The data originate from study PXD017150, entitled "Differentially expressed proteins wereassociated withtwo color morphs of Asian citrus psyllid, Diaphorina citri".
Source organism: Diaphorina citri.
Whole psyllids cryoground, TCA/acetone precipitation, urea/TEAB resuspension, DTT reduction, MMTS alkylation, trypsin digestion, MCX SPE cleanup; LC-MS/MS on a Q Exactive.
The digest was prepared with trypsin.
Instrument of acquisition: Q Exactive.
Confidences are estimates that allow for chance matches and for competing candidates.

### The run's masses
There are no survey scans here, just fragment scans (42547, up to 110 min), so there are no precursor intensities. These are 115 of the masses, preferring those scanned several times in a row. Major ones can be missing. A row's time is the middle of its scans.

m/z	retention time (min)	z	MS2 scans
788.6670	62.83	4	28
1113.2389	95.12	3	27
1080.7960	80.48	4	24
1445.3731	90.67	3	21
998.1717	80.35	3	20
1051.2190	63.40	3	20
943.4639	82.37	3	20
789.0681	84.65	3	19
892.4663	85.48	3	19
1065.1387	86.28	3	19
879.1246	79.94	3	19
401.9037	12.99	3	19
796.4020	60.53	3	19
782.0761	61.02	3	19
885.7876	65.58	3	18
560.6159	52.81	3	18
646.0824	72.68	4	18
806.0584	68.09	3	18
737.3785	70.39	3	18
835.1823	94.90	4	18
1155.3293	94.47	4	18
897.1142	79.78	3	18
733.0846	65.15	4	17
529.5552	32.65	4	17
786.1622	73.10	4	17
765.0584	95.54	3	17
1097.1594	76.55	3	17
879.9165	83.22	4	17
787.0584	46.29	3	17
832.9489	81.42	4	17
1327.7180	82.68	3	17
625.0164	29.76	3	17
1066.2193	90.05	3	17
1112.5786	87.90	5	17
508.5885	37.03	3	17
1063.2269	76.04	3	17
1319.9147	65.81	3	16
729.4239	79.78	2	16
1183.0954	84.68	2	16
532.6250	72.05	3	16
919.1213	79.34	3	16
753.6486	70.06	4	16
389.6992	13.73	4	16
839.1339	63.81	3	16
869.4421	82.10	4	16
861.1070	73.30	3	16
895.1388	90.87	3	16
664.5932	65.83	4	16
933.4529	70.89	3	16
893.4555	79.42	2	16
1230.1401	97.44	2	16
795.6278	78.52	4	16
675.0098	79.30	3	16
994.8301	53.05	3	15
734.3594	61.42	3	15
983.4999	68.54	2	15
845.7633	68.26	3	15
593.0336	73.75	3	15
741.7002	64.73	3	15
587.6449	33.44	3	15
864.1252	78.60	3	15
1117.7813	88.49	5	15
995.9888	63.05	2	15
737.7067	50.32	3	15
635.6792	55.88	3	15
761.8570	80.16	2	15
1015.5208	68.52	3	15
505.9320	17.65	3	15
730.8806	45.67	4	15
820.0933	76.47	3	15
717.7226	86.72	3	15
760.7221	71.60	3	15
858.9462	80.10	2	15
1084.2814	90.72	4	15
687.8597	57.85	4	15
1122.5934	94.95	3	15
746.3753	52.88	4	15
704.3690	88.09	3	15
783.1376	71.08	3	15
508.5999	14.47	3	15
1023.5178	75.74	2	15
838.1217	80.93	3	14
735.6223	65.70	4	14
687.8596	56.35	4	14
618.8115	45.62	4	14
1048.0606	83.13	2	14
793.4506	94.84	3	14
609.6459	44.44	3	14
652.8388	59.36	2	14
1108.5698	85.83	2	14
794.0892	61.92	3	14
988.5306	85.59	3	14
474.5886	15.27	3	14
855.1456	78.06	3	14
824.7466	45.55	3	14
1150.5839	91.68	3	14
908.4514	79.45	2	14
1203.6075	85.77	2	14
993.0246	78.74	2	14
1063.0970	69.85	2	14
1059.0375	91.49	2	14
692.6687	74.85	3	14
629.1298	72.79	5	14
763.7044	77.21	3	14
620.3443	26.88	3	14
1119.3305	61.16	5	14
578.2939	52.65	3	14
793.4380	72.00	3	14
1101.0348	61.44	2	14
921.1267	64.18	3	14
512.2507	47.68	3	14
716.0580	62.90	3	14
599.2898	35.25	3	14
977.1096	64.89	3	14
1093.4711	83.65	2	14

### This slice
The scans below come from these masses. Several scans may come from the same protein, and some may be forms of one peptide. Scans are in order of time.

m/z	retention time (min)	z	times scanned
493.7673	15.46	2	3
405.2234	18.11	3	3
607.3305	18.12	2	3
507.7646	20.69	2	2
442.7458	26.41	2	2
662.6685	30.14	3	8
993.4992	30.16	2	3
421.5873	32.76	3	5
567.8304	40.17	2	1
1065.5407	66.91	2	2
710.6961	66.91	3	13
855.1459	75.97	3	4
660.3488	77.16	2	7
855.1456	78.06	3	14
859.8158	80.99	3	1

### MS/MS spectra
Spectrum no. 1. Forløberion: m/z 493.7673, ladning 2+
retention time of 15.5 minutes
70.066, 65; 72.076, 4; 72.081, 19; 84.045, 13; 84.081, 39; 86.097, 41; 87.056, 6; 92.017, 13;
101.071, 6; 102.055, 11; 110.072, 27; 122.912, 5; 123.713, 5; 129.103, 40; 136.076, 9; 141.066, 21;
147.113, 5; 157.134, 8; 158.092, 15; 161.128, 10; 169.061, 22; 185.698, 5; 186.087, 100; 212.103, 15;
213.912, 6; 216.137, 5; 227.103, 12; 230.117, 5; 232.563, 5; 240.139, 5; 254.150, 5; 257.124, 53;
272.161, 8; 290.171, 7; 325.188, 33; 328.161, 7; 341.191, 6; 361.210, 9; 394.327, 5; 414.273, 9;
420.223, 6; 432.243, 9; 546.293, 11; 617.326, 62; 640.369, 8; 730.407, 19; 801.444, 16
Putative IDs: {"ANAIAAAQEK": "99%"}
Source protein: N-alpha-acetyltransferase 15, NatA auxiliary subunit-like (LOC103517047, A0A3Q0JDQ6)
Assignments: b2 at 186.087, y6 at 617.326, b3 at 257.124, immonium L/I at 86.097, y1-H2O at 129.103, immonium K-NH3 at 84.081, b2-NH3 at 169.061, y7 at 730.407, y8 at 801.444, a2 at 158.092, immonium E-H2O at 84.045, y5 at 546.293, immonium E at 102.055, immonium Q at 101.071, immonium N at 87.056, y1 at 147.113

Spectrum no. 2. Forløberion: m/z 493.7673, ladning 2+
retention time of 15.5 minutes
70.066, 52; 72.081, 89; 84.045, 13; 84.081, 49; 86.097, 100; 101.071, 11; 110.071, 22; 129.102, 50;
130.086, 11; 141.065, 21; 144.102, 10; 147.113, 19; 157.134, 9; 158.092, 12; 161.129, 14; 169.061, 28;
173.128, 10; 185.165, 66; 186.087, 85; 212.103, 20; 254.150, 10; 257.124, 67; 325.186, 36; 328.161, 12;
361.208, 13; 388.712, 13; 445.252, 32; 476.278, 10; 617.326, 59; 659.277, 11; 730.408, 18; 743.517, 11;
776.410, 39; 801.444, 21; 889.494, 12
Same precursor as scan 1 and at about the same time. Recurring here: that scan's b2, b3, y1, y6, y7 and y8.
Putative IDs: {"ANAIAAAQEK": "90%"}
Source protein: N-alpha-acetyltransferase 15, NatA auxiliary subunit-like (LOC103517047, A0A3Q0JDQ6)
Assignments: immonium L/I at 86.097, b2 at 186.087, b3 at 257.124, y6 at 617.326, y1-H2O at 129.102, immonium K-NH3 at 84.081, b2-NH3 at 169.061, y8 at 801.444, y1 at 147.113, y7 at 730.408, immonium E-H2O at 84.045, a2 at 158.092, immonium Q at 101.071, y1-NH3 at 130.086

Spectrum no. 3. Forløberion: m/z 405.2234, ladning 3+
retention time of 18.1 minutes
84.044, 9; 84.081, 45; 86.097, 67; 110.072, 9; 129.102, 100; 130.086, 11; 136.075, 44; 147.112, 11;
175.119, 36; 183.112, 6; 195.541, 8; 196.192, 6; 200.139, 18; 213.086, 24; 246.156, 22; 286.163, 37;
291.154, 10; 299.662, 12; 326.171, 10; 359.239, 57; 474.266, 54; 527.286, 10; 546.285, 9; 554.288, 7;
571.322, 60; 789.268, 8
Putative IDs: {"AKLDNTPDLAR": "99%"}
Source protein: Isocitrate dehydrogenase [NADP], mitochondrial-like (LOC103517980, A0A1S3DGG4)
Assignments: immonium L/I at 86.097, y5 at 571.322, y3 at 359.239, y4 at 474.266, immonium K-NH3 at 84.081, y5^2 at 286.163, y1 at 175.119, internal-PD at 213.086, y2 at 246.156, b2 at 200.139, internal-PDL at 326.171, y5-NH3 at 554.288, b2-NH3 at 183.112

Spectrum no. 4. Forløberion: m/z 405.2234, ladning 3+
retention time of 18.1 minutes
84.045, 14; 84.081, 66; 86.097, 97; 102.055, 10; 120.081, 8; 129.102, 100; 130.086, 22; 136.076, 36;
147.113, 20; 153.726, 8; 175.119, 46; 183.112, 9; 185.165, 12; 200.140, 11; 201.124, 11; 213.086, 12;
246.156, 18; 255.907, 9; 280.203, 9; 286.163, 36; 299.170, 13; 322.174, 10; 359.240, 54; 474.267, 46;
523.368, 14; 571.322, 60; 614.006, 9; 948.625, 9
Same precursor as scan 3 and at about the same time. Recurring here: scan 3's b2, y1, y2, y3, y4, y5 and y5^2.
Putative IDs: {"AKLDNTPDLAR": "99%"}
Source protein: Isocitrate dehydrogenase [NADP], mitochondrial-like (LOC103517980, A0A1S3DGG4)
Assignments: immonium L/I at 86.097, immonium K-NH3 at 84.081, y5 at 571.322, y3 at 359.240, y1 at 175.119, y4 at 474.267, y5^2 at 286.163, y2 at 246.156, internal-PD at 213.086, b2 at 200.140, b6^2 at 322.174, b2-NH3 at 183.112

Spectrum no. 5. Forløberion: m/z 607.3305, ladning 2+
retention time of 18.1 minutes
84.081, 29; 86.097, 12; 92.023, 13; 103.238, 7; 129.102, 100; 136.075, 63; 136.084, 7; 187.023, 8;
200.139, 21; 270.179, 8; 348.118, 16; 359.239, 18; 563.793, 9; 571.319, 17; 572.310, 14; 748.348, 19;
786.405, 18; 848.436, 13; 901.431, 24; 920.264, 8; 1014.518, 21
The same neutral mass as scan 3, in a different charge state and at about the same time. The peaks in common include that scan's b2, y3 and y5.
Putative IDs: {"AKLDNTPDLAR": "99%"}
Source protein: Isocitrate dehydrogenase [NADP], mitochondrial-like (LOC103517980, A0A1S3DGG4)
Assignments: immonium K-NH3 at 84.081, y8 at 901.431, b2 at 200.139, y9 at 1014.518, y7 at 786.405, y3 at 359.239, y5 at 571.319, immonium L/I at 86.097

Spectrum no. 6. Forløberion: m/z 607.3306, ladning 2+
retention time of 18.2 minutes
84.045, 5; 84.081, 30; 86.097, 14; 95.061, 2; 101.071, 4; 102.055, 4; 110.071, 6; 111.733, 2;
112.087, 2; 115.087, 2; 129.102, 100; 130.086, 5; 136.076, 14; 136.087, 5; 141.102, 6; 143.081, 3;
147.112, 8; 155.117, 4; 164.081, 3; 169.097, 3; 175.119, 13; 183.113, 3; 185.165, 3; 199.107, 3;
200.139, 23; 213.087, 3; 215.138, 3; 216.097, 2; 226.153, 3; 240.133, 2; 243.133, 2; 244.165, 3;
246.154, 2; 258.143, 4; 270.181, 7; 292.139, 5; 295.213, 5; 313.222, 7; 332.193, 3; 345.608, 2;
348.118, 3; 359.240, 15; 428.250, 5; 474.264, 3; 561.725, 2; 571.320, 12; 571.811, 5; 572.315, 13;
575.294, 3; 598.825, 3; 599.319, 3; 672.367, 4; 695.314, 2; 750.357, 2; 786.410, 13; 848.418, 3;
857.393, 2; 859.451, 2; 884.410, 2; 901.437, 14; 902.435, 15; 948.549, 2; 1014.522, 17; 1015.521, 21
The same precursor as scan 5 and at about the same time. The peaks in common include scan 5's b2, y3, y5, y7, y8 and y9.
Putative IDs: {"AKLDNTPDLAR": "99%"}
Source protein: Isocitrate dehydrogenase [NADP], mitochondrial-like (LOC103517980, A0A1S3DGG4)
Assignments: immonium K-NH3 at 84.081, b2 at 200.139, y9 iso1 at 1015.521, y9 at 1014.522, y3 at 359.240, y8 iso1 at 902.435, immonium L/I at 86.097, y8 at 901.437, y7 at 786.410, y1 at 175.119, y5 at 571.320, b3 at 313.222, b3-H2O at 295.213, y10^2 at 571.811, b4 at 428.250, y6 at 672.367, y4 at 474.264, b2-NH3 at 183.113, y2 at 246.154, y8-NH3 at 884.410, immonium R-NH3 at 112.087

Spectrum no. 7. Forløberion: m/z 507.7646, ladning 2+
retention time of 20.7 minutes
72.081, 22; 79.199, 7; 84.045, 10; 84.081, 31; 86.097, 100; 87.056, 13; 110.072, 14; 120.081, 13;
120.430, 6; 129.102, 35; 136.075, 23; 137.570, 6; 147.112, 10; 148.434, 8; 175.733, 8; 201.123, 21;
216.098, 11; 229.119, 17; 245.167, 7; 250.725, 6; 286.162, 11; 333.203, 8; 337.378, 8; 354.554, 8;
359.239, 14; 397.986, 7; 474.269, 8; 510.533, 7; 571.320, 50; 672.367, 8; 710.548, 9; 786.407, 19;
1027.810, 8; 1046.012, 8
Against scan 5, the neutral mass is about 199.13 Da lighter. Recurring here: that scan's y3, y5 and y7.
Putative IDs: {"LDNTPDLAR": "99%"}
Source protein: Isocitrate dehydrogenase [NADP], mitochondrial-like (LOC103517980, A0A1S3DGG4)
Assignments: immonium L/I at 86.097, y5 at 571.320, a2 at 201.123, y7 at 786.407, b2 at 229.119, y3 at 359.239, immonium N at 87.056, internal-NT at 216.098, y5^2 at 286.162, y6 at 672.367, y4 at 474.269

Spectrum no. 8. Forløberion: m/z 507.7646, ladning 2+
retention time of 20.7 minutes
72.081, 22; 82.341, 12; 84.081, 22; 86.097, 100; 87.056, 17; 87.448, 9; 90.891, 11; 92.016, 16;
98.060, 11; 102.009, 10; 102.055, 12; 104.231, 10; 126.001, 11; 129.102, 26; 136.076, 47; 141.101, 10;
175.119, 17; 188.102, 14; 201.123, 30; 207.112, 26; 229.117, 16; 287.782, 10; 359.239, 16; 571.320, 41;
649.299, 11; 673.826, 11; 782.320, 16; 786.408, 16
Same precursor as scan 7 and at about the same time. Recurring here: scan 7's b2, y3, y5 and y7.
Putative IDs: {"LDNTPDLAR": "98%"}
Source protein: Isocitrate dehydrogenase [NADP], mitochondrial-like (LOC103517980, A0A1S3DGG4)
Assignments: immonium L/I at 86.097, y5 at 571.320, a2 at 201.123, y1 at 175.119, immonium N at 87.056, b2 at 229.117, y3 at 359.239, y7 at 786.408

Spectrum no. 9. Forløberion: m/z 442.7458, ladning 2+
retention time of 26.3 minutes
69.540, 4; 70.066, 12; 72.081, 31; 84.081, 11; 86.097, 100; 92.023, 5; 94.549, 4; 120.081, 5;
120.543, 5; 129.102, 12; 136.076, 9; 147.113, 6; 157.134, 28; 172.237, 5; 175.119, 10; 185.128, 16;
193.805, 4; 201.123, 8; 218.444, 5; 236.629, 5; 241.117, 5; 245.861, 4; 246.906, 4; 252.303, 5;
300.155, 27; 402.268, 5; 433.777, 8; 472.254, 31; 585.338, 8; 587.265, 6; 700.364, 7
Putative IDs: {"LADIPE[+14.0157]GR": "85%"}
Source protein: Cytochrome b-c1 complex subunit Rieske, mitochondrial (Q0PWT1)
Assignments: immonium L/I at 86.097, y4 at 472.254, a2 at 157.134, b3 at 300.155, b2 at 185.128, immonium P at 70.066, y1 at 175.119, y5 at 585.338, y6 at 700.364, internal-PE[+14.0157] at 241.117, y4^2 at 236.629

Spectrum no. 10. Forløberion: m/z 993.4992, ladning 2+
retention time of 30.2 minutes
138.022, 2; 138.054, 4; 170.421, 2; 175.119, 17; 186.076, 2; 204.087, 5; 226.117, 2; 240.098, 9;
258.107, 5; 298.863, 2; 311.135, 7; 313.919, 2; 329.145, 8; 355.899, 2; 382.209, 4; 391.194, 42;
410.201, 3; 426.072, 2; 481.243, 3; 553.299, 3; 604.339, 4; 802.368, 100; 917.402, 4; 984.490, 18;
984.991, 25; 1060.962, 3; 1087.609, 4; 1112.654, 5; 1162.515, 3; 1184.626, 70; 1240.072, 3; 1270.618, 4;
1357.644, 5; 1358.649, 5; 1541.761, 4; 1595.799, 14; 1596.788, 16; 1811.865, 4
Putative IDs: not identified

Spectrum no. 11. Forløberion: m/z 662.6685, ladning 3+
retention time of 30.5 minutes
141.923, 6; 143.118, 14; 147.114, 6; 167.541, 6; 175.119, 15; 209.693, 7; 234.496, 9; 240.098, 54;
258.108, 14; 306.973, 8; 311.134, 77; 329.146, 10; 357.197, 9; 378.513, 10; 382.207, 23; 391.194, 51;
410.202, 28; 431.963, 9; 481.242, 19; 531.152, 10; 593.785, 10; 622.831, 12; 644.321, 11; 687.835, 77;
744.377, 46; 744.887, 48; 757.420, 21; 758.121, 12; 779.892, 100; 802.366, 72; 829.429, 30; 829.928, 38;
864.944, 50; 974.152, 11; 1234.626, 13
Putative IDs: unknown

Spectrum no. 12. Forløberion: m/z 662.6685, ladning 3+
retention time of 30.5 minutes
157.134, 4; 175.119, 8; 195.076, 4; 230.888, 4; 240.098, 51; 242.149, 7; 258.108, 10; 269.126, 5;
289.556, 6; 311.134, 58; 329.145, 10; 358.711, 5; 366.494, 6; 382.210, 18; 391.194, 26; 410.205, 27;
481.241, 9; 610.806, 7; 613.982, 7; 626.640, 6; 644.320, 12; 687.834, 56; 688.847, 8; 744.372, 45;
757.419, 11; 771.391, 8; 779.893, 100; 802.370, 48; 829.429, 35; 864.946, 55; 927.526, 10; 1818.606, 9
Putative IDs: not identified

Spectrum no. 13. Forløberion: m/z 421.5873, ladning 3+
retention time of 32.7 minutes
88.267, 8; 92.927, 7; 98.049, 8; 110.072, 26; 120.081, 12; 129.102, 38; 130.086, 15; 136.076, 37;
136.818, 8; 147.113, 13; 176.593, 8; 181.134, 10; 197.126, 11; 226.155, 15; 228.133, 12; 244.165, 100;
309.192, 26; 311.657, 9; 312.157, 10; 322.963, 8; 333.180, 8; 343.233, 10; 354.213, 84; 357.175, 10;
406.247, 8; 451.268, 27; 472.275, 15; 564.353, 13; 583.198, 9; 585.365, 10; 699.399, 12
Putative IDs: {"KGPAPLNLEVPK": "99%"}
Source protein: Cytochrome b-c1 complex subunit Rieske, mitochondrial (Q0PWT1)
Assignments: y2 at 244.165, b4 at 354.213, y1-H2O at 129.102, b5 at 451.268, y4 at 472.275, y2-H2O at 226.155, y1-NH3 at 130.086, y1 at 147.113, b6 at 564.353, y6 at 699.399, internal-LN at 228.133, internal-VP at 197.126, y3 at 343.233, y5 at 585.365, internal-NLE at 357.175

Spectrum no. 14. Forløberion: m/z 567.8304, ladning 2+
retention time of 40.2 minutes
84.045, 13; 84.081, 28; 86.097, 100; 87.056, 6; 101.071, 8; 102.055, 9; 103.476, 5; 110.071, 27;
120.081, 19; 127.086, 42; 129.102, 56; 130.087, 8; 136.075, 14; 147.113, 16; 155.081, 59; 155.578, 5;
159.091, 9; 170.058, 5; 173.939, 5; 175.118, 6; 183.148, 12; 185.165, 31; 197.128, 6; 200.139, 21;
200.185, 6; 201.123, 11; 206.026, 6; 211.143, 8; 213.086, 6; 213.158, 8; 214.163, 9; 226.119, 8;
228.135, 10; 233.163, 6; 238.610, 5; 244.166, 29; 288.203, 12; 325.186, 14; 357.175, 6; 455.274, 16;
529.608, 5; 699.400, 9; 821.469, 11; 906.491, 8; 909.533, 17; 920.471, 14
Compared with scan 13, the neutral mass is about 128.09 Da lighter. The peaks in common include scan 13's y1, y2 and y6. Shifted by that mass: that scan's b4 to 226.119 (b3 here).
Putative IDs: {"GPAPLNLEVPK": "99%"}
Source protein: Cytochrome b-c1 complex subunit Rieske, mitochondrial (Q0PWT1)
Assignments: immonium L/I at 86.097, b2 at 155.081, y1-H2O at 129.102, a2 at 127.086, y2 at 244.166, immonium K-NH3 at 84.081, internal-LN-CO at 200.139, y8 at 909.533, y8^2 at 455.274, y1 at 147.113, internal-PLN at 325.186, immonium E-H2O at 84.045, internal-PL-CO at 183.148, internal-LN at 228.135, y6 at 699.400, immonium E at 102.055, y1-NH3 at 130.087, internal-PL at 211.143, b3 at 226.119, internal-VP at 197.128, internal-NLE at 357.175, immonium N at 87.056

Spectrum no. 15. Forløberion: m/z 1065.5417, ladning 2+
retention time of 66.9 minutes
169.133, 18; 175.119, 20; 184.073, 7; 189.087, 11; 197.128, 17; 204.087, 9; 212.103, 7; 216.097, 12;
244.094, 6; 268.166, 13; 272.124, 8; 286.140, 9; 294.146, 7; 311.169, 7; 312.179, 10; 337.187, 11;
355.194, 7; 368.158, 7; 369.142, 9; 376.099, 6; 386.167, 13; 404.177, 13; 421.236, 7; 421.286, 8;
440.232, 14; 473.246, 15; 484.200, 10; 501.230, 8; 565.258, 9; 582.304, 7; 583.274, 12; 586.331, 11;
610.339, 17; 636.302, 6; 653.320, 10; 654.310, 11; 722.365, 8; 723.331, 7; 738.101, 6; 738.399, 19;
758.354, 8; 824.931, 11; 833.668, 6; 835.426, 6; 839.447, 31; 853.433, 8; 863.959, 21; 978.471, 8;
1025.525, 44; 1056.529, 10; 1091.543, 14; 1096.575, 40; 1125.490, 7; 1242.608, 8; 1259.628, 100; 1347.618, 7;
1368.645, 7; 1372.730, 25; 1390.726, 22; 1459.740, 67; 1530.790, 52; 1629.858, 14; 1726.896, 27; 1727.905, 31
Putative IDs: {"TSTNPVASIYAWTQGLQHR": "99%"}
Source protein: Isocitrate dehydrogenase [NADP], mitochondrial-like (LOC103517980, A0A1S3DGG4)
Assignments: y10 at 1259.628, y12 at 1459.740, y13 at 1530.790, y8 at 1025.525, y9 at 1096.575, y15 iso1 at 1727.905, y7 at 839.447, y15 at 1726.896, y11 at 1372.730, y15^2 at 863.959, y1 at 175.119, y6 at 738.399, internal-PV-CO at 169.133, y5 at 610.339, internal-PV at 197.128, y14 at 1629.858, y3 at 440.232, b4-H2O at 386.167, internal-PVA at 268.166, b4 at 404.177, internal-TN at 216.097, b6-NH3 at 583.274, b2 at 189.087, b7-NH3 at 654.310, parent-H2O^2 at 1056.529, b7-H2O at 653.320, y2 at 312.179, b5-NH3 at 484.200, b3-H2O at 272.124, b8 at 758.354, b5 at 501.230, b18^2 at 978.471, b9-H2O at 853.433, y10-NH3 at 1242.608, internal-NPV at 311.169, internal-NP at 212.103, internal-PVAS at 355.194

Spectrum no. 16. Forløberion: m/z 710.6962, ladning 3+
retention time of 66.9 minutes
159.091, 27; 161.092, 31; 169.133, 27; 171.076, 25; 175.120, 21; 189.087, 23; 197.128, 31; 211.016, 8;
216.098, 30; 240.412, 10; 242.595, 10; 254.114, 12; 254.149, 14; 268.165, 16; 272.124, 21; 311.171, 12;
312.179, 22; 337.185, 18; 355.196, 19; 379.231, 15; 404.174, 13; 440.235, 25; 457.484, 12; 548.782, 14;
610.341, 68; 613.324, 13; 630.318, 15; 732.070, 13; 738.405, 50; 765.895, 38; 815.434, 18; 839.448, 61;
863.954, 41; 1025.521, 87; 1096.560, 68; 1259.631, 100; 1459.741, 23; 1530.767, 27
The same neutral mass as scan 15, at another charge and at about the same time. Shared peaks include that scan's y6, y7, y8, y9, y10, y12, y13 and y15^2.
Putative IDs: {"TSTNPVASIYAWTQGLQHR": "99%"}
Source protein: Isocitrate dehydrogenase [NADP], mitochondrial-like (LOC103517980, A0A1S3DGG4)
Assignments: y10 at 1259.631, y8 at 1025.521, y5 at 610.341, y9 at 1096.560, y7 at 839.448, y6 at 738.405, y15^2 at 863.954, y13^2 at 765.895, internal-PV at 197.128, a2 at 161.092, internal-TN at 216.098, y13 at 1530.767, immonium W at 159.091, internal-PV-CO at 169.133, y3 at 440.235, b2-H2O at 171.076, b2 at 189.087, y12 at 1459.741, y2 at 312.179, y1 at 175.120, b3-H2O at 272.124, internal-PVAS at 355.196, y14^2 at 815.434, internal-PVA at 268.165, y10^2 at 630.318, y9^2 at 548.782, b4 at 404.174, internal-NPV at 311.171

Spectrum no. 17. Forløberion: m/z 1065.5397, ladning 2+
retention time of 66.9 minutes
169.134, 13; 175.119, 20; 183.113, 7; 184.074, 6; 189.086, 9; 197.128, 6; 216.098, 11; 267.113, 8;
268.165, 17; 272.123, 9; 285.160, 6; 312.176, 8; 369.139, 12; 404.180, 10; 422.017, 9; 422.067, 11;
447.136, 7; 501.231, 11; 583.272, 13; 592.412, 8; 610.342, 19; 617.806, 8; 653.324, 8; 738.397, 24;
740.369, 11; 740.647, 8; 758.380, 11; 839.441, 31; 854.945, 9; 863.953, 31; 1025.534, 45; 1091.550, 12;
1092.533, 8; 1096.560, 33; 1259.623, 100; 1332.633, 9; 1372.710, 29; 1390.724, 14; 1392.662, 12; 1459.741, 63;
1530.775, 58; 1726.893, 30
The same neutral mass as scan 16, in a different charge state and at about the same time. Shared peaks include scan 16's y6, y7, y8, y9, y10, y12, y13 and y15^2.
Putative IDs: {"TSTNPVASIYAWTQGLQHR": "99%"}
Source protein: Isocitrate dehydrogenase [NADP], mitochondrial-like (LOC103517980, A0A1S3DGG4)
Assignments: y10 at 1259.623, y12 at 1459.741, y13 at 1530.775, y8 at 1025.534, y9 at 1096.560, y7 at 839.441, y15^2 at 863.953, y15 at 1726.893, y11 at 1372.710, y6 at 738.397, y1 at 175.119, y5 at 610.342, internal-PVA at 268.165, internal-PV-CO at 169.134, b6-NH3 at 583.272, b13 at 1392.662, b5 at 501.231, internal-TN at 216.098, b4 at 404.180, y15-H2O^2 at 854.945, b2 at 189.086, b3-H2O at 272.123, y2 at 312.176, b7-H2O at 653.324, internal-PV at 197.128

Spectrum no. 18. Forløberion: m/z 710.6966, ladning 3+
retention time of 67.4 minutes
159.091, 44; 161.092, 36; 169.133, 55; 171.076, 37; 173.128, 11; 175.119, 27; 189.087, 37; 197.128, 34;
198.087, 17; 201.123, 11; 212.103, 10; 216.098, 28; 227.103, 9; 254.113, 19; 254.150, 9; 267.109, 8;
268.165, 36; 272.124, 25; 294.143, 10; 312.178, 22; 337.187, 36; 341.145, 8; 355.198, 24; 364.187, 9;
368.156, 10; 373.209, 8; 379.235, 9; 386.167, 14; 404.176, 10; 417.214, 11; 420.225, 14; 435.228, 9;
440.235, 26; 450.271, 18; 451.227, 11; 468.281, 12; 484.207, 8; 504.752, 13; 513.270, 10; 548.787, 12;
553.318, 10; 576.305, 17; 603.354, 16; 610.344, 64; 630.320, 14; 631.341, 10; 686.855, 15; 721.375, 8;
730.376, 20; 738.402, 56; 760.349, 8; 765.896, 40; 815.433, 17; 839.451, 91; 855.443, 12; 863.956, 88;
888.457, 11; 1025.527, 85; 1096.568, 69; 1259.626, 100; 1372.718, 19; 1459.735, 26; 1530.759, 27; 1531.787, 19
Same neutral mass as scan 15, in a different charge state. Shared peaks include scan 15's y7, y8, y9, y10, y11, y12, y13 and y15^2.
Putative IDs: {"TSTNPVASIYAWTQGLQHR": "99%"}
Source protein: Isocitrate dehydrogenase [NADP], mitochondrial-like (LOC103517980, A0A1S3DGG4)
Assignments: y10 at 1259.626, y7 at 839.451, y15^2 at 863.956, y8 at 1025.527, y9 at 1096.568, y5 at 610.344, y6 at 738.402, internal-PV-CO at 169.133, immonium W at 159.091, y13^2 at 765.896, b2-H2O at 171.076, b2 at 189.087, a2 at 161.092, internal-PVA at 268.165, internal-PV at 197.128, internal-TN at 216.098, y13 at 1530.759, y1 at 175.119, y3 at 440.235, y12 at 1459.735, b3-H2O at 272.124, internal-PVAS at 355.198, y2 at 312.178, y12^2 at 730.376, y11 at 1372.718, internal-TN-H2O at 198.087, y14^2 at 815.433, y11^2 at 686.855, y10^2 at 630.320, b4-H2O at 386.167, y7^2 at 420.225, y8-NH3^2 at 504.752, internal-PVASI at 468.281, y15-NH3^2 at 855.443, y9^2 at 548.787, internal-SI at 201.123, internal-SI-CO at 173.128, internal-NP at 212.103, y8^2 at 513.270, y4 at 553.318, b4 at 404.176, internal-ASIY at 435.228, internal-SIY at 364.187, y6-NH3 at 721.375, b5-NH3 at 484.207

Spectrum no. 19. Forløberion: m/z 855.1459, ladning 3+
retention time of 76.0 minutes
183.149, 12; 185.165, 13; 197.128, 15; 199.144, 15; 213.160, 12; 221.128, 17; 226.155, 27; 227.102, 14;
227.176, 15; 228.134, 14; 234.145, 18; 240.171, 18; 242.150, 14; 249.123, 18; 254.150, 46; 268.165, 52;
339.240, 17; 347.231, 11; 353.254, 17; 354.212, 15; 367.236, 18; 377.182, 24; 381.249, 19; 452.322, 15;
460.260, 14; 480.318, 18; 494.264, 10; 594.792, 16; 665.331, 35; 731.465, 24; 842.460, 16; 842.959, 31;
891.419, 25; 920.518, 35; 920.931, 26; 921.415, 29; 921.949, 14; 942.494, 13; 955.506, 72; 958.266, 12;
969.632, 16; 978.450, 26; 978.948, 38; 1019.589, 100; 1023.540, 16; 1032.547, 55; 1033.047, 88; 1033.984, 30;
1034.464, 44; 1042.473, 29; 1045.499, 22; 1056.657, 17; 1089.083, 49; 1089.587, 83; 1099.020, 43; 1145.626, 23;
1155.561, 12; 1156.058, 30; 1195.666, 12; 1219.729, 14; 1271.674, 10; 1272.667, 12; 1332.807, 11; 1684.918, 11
Putative IDs: {"KGPAPLNLEVPKYEFPEPGLLVVG": "90%"}
Source protein: Cytochrome b-c1 complex subunit Rieske, mitochondrial (Q0PWT1)
Assignments: b10 at 1019.589, b19^2 iso1 at 1033.047, b20^2 iso1 at 1089.587, b17^2 at 955.506, b19^2 at 1032.547, internal-PGL at 268.165, b20^2 at 1089.083, b9 at 920.518, internal-PKYEF at 665.331, b15^2 iso1 at 842.959, b21^2 at 1145.626, internal-PGLL at 381.249, internal-PGLLV at 480.318, b15^2 at 842.460, b19-H2O^2 at 1023.540, b4 at 354.212, internal-PEPGL at 494.264

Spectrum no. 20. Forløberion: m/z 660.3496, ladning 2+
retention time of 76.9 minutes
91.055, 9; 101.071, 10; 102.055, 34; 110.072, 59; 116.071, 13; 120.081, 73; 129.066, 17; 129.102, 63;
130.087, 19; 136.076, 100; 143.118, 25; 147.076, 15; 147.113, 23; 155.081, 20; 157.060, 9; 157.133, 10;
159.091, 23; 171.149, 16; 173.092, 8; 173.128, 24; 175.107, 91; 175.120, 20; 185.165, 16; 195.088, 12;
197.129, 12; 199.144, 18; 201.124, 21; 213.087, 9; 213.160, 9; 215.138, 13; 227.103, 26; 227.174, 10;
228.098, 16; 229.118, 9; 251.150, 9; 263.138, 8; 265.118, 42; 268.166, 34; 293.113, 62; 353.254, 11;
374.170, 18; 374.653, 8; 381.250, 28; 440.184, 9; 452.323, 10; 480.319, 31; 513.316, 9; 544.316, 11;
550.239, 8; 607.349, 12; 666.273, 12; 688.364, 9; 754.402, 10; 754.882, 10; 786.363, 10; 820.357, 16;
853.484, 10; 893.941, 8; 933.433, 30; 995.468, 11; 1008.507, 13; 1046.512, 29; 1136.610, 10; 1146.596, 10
Putative IDs: {"YEFPEPGLLVVG": "99%"}
Source protein: Cytochrome b-c1 complex subunit Rieske, mitochondrial (Q0PWT1)
Assignments: immonium Y at 136.076, y2 at 175.107, immonium F at 120.081, b2 at 293.113, a2 at 265.118, immonium E at 102.055, internal-PGL at 268.166, internal-PGLLV at 480.319, b8 at 933.433, b9 at 1046.512, internal-PGLL at 381.250, internal-EFP at 374.170, b7 at 820.357, b5 at 666.273, b3 at 440.184

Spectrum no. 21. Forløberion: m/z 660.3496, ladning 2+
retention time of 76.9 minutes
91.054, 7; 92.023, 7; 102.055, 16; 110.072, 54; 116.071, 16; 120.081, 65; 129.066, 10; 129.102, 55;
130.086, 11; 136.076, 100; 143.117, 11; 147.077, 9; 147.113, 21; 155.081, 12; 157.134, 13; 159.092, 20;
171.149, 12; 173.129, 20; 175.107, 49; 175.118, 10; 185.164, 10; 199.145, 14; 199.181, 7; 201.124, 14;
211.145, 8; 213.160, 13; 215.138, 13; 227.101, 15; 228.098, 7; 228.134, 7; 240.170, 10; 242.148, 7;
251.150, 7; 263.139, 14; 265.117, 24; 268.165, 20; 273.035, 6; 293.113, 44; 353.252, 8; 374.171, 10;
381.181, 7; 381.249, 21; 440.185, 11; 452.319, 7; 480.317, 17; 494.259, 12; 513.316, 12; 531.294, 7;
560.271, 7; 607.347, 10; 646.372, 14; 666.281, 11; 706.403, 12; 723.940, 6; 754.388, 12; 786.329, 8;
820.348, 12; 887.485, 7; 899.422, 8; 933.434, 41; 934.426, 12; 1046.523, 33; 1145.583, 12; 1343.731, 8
Same precursor as scan 20 and at about the same time. Shared peaks include scan 20's b2, b3, b5, b7, b8, b9 and y2.
Putative IDs: {"YEFPEPGLLVVG": "99%"}
Source protein: Cytochrome b-c1 complex subunit Rieske, mitochondrial (Q0PWT1)
Assignments: immonium Y at 136.076, immonium F at 120.081, y2 at 175.107, b2 at 293.113, b8 at 933.434, b9 at 1046.523, a2 at 265.117, internal-PGLL at 381.249, internal-PGL at 268.165, internal-PGLLV at 480.317, immonium E at 102.055, internal-PEPGL at 494.259, b7 at 820.348, b10 at 1145.583, b5 at 666.281, b3 at 440.185, internal-PEPGLL at 607.347, internal-EFP at 374.171

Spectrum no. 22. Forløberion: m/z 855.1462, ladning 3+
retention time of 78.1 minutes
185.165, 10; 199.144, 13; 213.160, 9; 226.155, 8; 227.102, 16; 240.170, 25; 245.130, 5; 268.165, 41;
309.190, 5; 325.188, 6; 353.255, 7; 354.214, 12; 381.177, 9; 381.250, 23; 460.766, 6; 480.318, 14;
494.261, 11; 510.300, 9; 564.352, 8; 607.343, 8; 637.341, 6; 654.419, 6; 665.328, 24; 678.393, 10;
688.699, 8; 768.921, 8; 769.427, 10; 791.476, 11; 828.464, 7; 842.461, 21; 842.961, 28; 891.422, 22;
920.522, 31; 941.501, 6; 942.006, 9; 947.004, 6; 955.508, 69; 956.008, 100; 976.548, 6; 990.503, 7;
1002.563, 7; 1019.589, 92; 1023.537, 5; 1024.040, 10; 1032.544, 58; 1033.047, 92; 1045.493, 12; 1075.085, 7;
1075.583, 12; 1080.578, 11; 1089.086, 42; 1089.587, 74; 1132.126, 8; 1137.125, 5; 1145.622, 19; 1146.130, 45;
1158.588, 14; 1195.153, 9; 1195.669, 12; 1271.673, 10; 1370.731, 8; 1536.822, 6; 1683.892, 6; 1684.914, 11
Same precursor as scan 19, but 2 min later. The peaks in common include that scan's b4, b9, b10, b15^2, b17^2, b19^2, b20^2 and b21^2.
Putative IDs: {"KGPAPLNLEVPKYEFPEPGLLVVG": "99%"}
Source protein: Cytochrome b-c1 complex subunit Rieske, mitochondrial (Q0PWT1)
Assignments: b17^2 iso1 at 956.008, b10 at 1019.589, b19^2 iso1 at 1033.047, b20^2 iso1 at 1089.587, b17^2 at 955.508, b19^2 at 1032.544, b21^2 iso1 at 1146.130, b20^2 at 1089.086, internal-PGL at 268.165, b9 at 920.522, b15^2 iso1 at 842.961, internal-PKYEF at 665.328, internal-PGLL at 381.250, b15^2 at 842.461, b21^2 at 1145.622, internal-PGLLV at 480.318, b4 at 354.214, b20-NH3^2 at 1080.578, b8 at 791.476, internal-PEPGL at 494.261, b14^2 iso1 at 769.427, b7 at 678.393, b19-NH3^2 at 1024.040, internal-PEPG at 381.177, b22^2 at 1195.153, b10^2 at 510.300, b6 at 564.352, y21-H2O^2 at 1132.126, internal-PEPGLL at 607.343, b14^2 at 768.921, b10-NH3 at 1002.563, y7 at 654.419, b15 at 1683.892, b17-NH3^2 at 947.004, internal-PLN at 325.188, b14 at 1536.822, b9^2 at 460.766, b19-H2O^2 at 1023.537, b21-NH3^2 at 1137.125

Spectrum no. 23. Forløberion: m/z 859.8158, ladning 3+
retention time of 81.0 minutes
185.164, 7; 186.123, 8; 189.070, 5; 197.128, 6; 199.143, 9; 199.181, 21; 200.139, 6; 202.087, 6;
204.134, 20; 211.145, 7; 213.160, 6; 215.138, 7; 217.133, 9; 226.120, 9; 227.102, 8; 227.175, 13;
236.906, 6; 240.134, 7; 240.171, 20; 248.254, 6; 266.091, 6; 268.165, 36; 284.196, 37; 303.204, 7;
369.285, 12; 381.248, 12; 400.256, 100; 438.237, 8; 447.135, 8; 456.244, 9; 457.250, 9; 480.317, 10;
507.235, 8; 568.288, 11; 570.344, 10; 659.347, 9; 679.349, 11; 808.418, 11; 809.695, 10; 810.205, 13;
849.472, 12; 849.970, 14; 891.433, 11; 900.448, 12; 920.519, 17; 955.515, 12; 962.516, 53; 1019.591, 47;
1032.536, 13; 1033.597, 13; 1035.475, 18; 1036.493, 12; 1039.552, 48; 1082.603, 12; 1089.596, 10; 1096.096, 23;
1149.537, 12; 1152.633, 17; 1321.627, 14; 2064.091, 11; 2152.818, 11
Putative IDs: {"KGPAPLNLEVPKYE[+14.0157]FPEPGLLVVG": "30%"}
Source protein: Cytochrome b-c1 complex subunit Rieske, mitochondrial (Q0PWT1), if the peptide is right
Assignments: b17^2 at 962.516, b19^2 at 1039.552, b10 at 1019.591, internal-GLL at 284.196, internal-PGL at 268.165, b20^2 at 1096.096, b9 at 920.519, b21^2 at 1152.633, b15^2 iso1 at 849.970, internal-PGLL at 381.248, b15^2 at 849.472, internal-PKYE[+14.0157]F at 679.349, internal-PGLLV at 480.317, internal-NLEV at 456.244, b5-H2O^2 at 217.133, internal-GPA at 226.120, b2 at 186.123

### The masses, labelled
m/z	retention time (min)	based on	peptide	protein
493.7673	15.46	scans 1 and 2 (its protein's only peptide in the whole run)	ANAIAAAQEK	N-alpha-acetyltransferase 15, NatA auxiliary subunit-like (A0A3Q0JDQ6) (rests on one peptide)
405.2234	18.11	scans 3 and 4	AKLDNTPDLAR	Isocitrate dehydrogenase [NADP], mitochondrial-like (A0A1S3DGG4)
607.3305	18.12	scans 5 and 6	AKLDNTPDLAR	Isocitrate dehydrogenase [NADP], mitochondrial-like (A0A1S3DGG4)
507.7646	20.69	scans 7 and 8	LDNTPDLAR	Isocitrate dehydrogenase [NADP], mitochondrial-like (A0A1S3DGG4)
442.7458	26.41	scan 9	LADIPE[+14.0157]GR	Cytochrome b-c1 complex subunit Rieske, mitochondrial (Q0PWT1)
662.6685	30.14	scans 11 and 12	unlabelled	-
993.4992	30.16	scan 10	unlabelled	-
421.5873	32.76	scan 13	KGPAPLNLEVPK	Cytochrome b-c1 complex subunit Rieske, mitochondrial (Q0PWT1)
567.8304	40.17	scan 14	GPAPLNLEVPK	Cytochrome b-c1 complex subunit Rieske, mitochondrial (Q0PWT1)
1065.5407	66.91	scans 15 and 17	TSTNPVASIYAWTQGLQHR	Isocitrate dehydrogenase [NADP], mitochondrial-like (A0A1S3DGG4)
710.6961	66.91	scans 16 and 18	TSTNPVASIYAWTQGLQHR	Isocitrate dehydrogenase [NADP], mitochondrial-like (A0A1S3DGG4)
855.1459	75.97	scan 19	KGPAPLNLEVPKYEFPEPGLLVVG	Cytochrome b-c1 complex subunit Rieske, mitochondrial (Q0PWT1)
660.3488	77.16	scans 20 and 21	YEFPEPGLLVVG	Cytochrome b-c1 complex subunit Rieske, mitochondrial (Q0PWT1)
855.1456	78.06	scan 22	KGPAPLNLEVPKYEFPEPGLLVVG	Cytochrome b-c1 complex subunit Rieske, mitochondrial (Q0PWT1)
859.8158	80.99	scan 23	KGPAPLNLEVPKYE[+14.0157]FPEPGLLVVG (only a guess)	Cytochrome b-c1 complex subunit Rieske, mitochondrial (Q0PWT1), if the peptide is right

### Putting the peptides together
- Scans 3, 4, 5, 6, 7, 8, 15, 16, 17 and 18: 3 peptides of Isocitrate dehydrogenase [NADP], mitochondrial-like (LOC103517980, A0A1S3DGG4). These scans cover residues 30-59 of its 87 residues.
- Scans 9, 13, 14, 19, 20, 21 and 22: 5 peptides of Cytochrome b-c1 complex subunit Rieske, mitochondrial (Q0PWT1). These scans cover residues 14-21 and 109-132 of its 132 residues. Scan 23 may belong here too.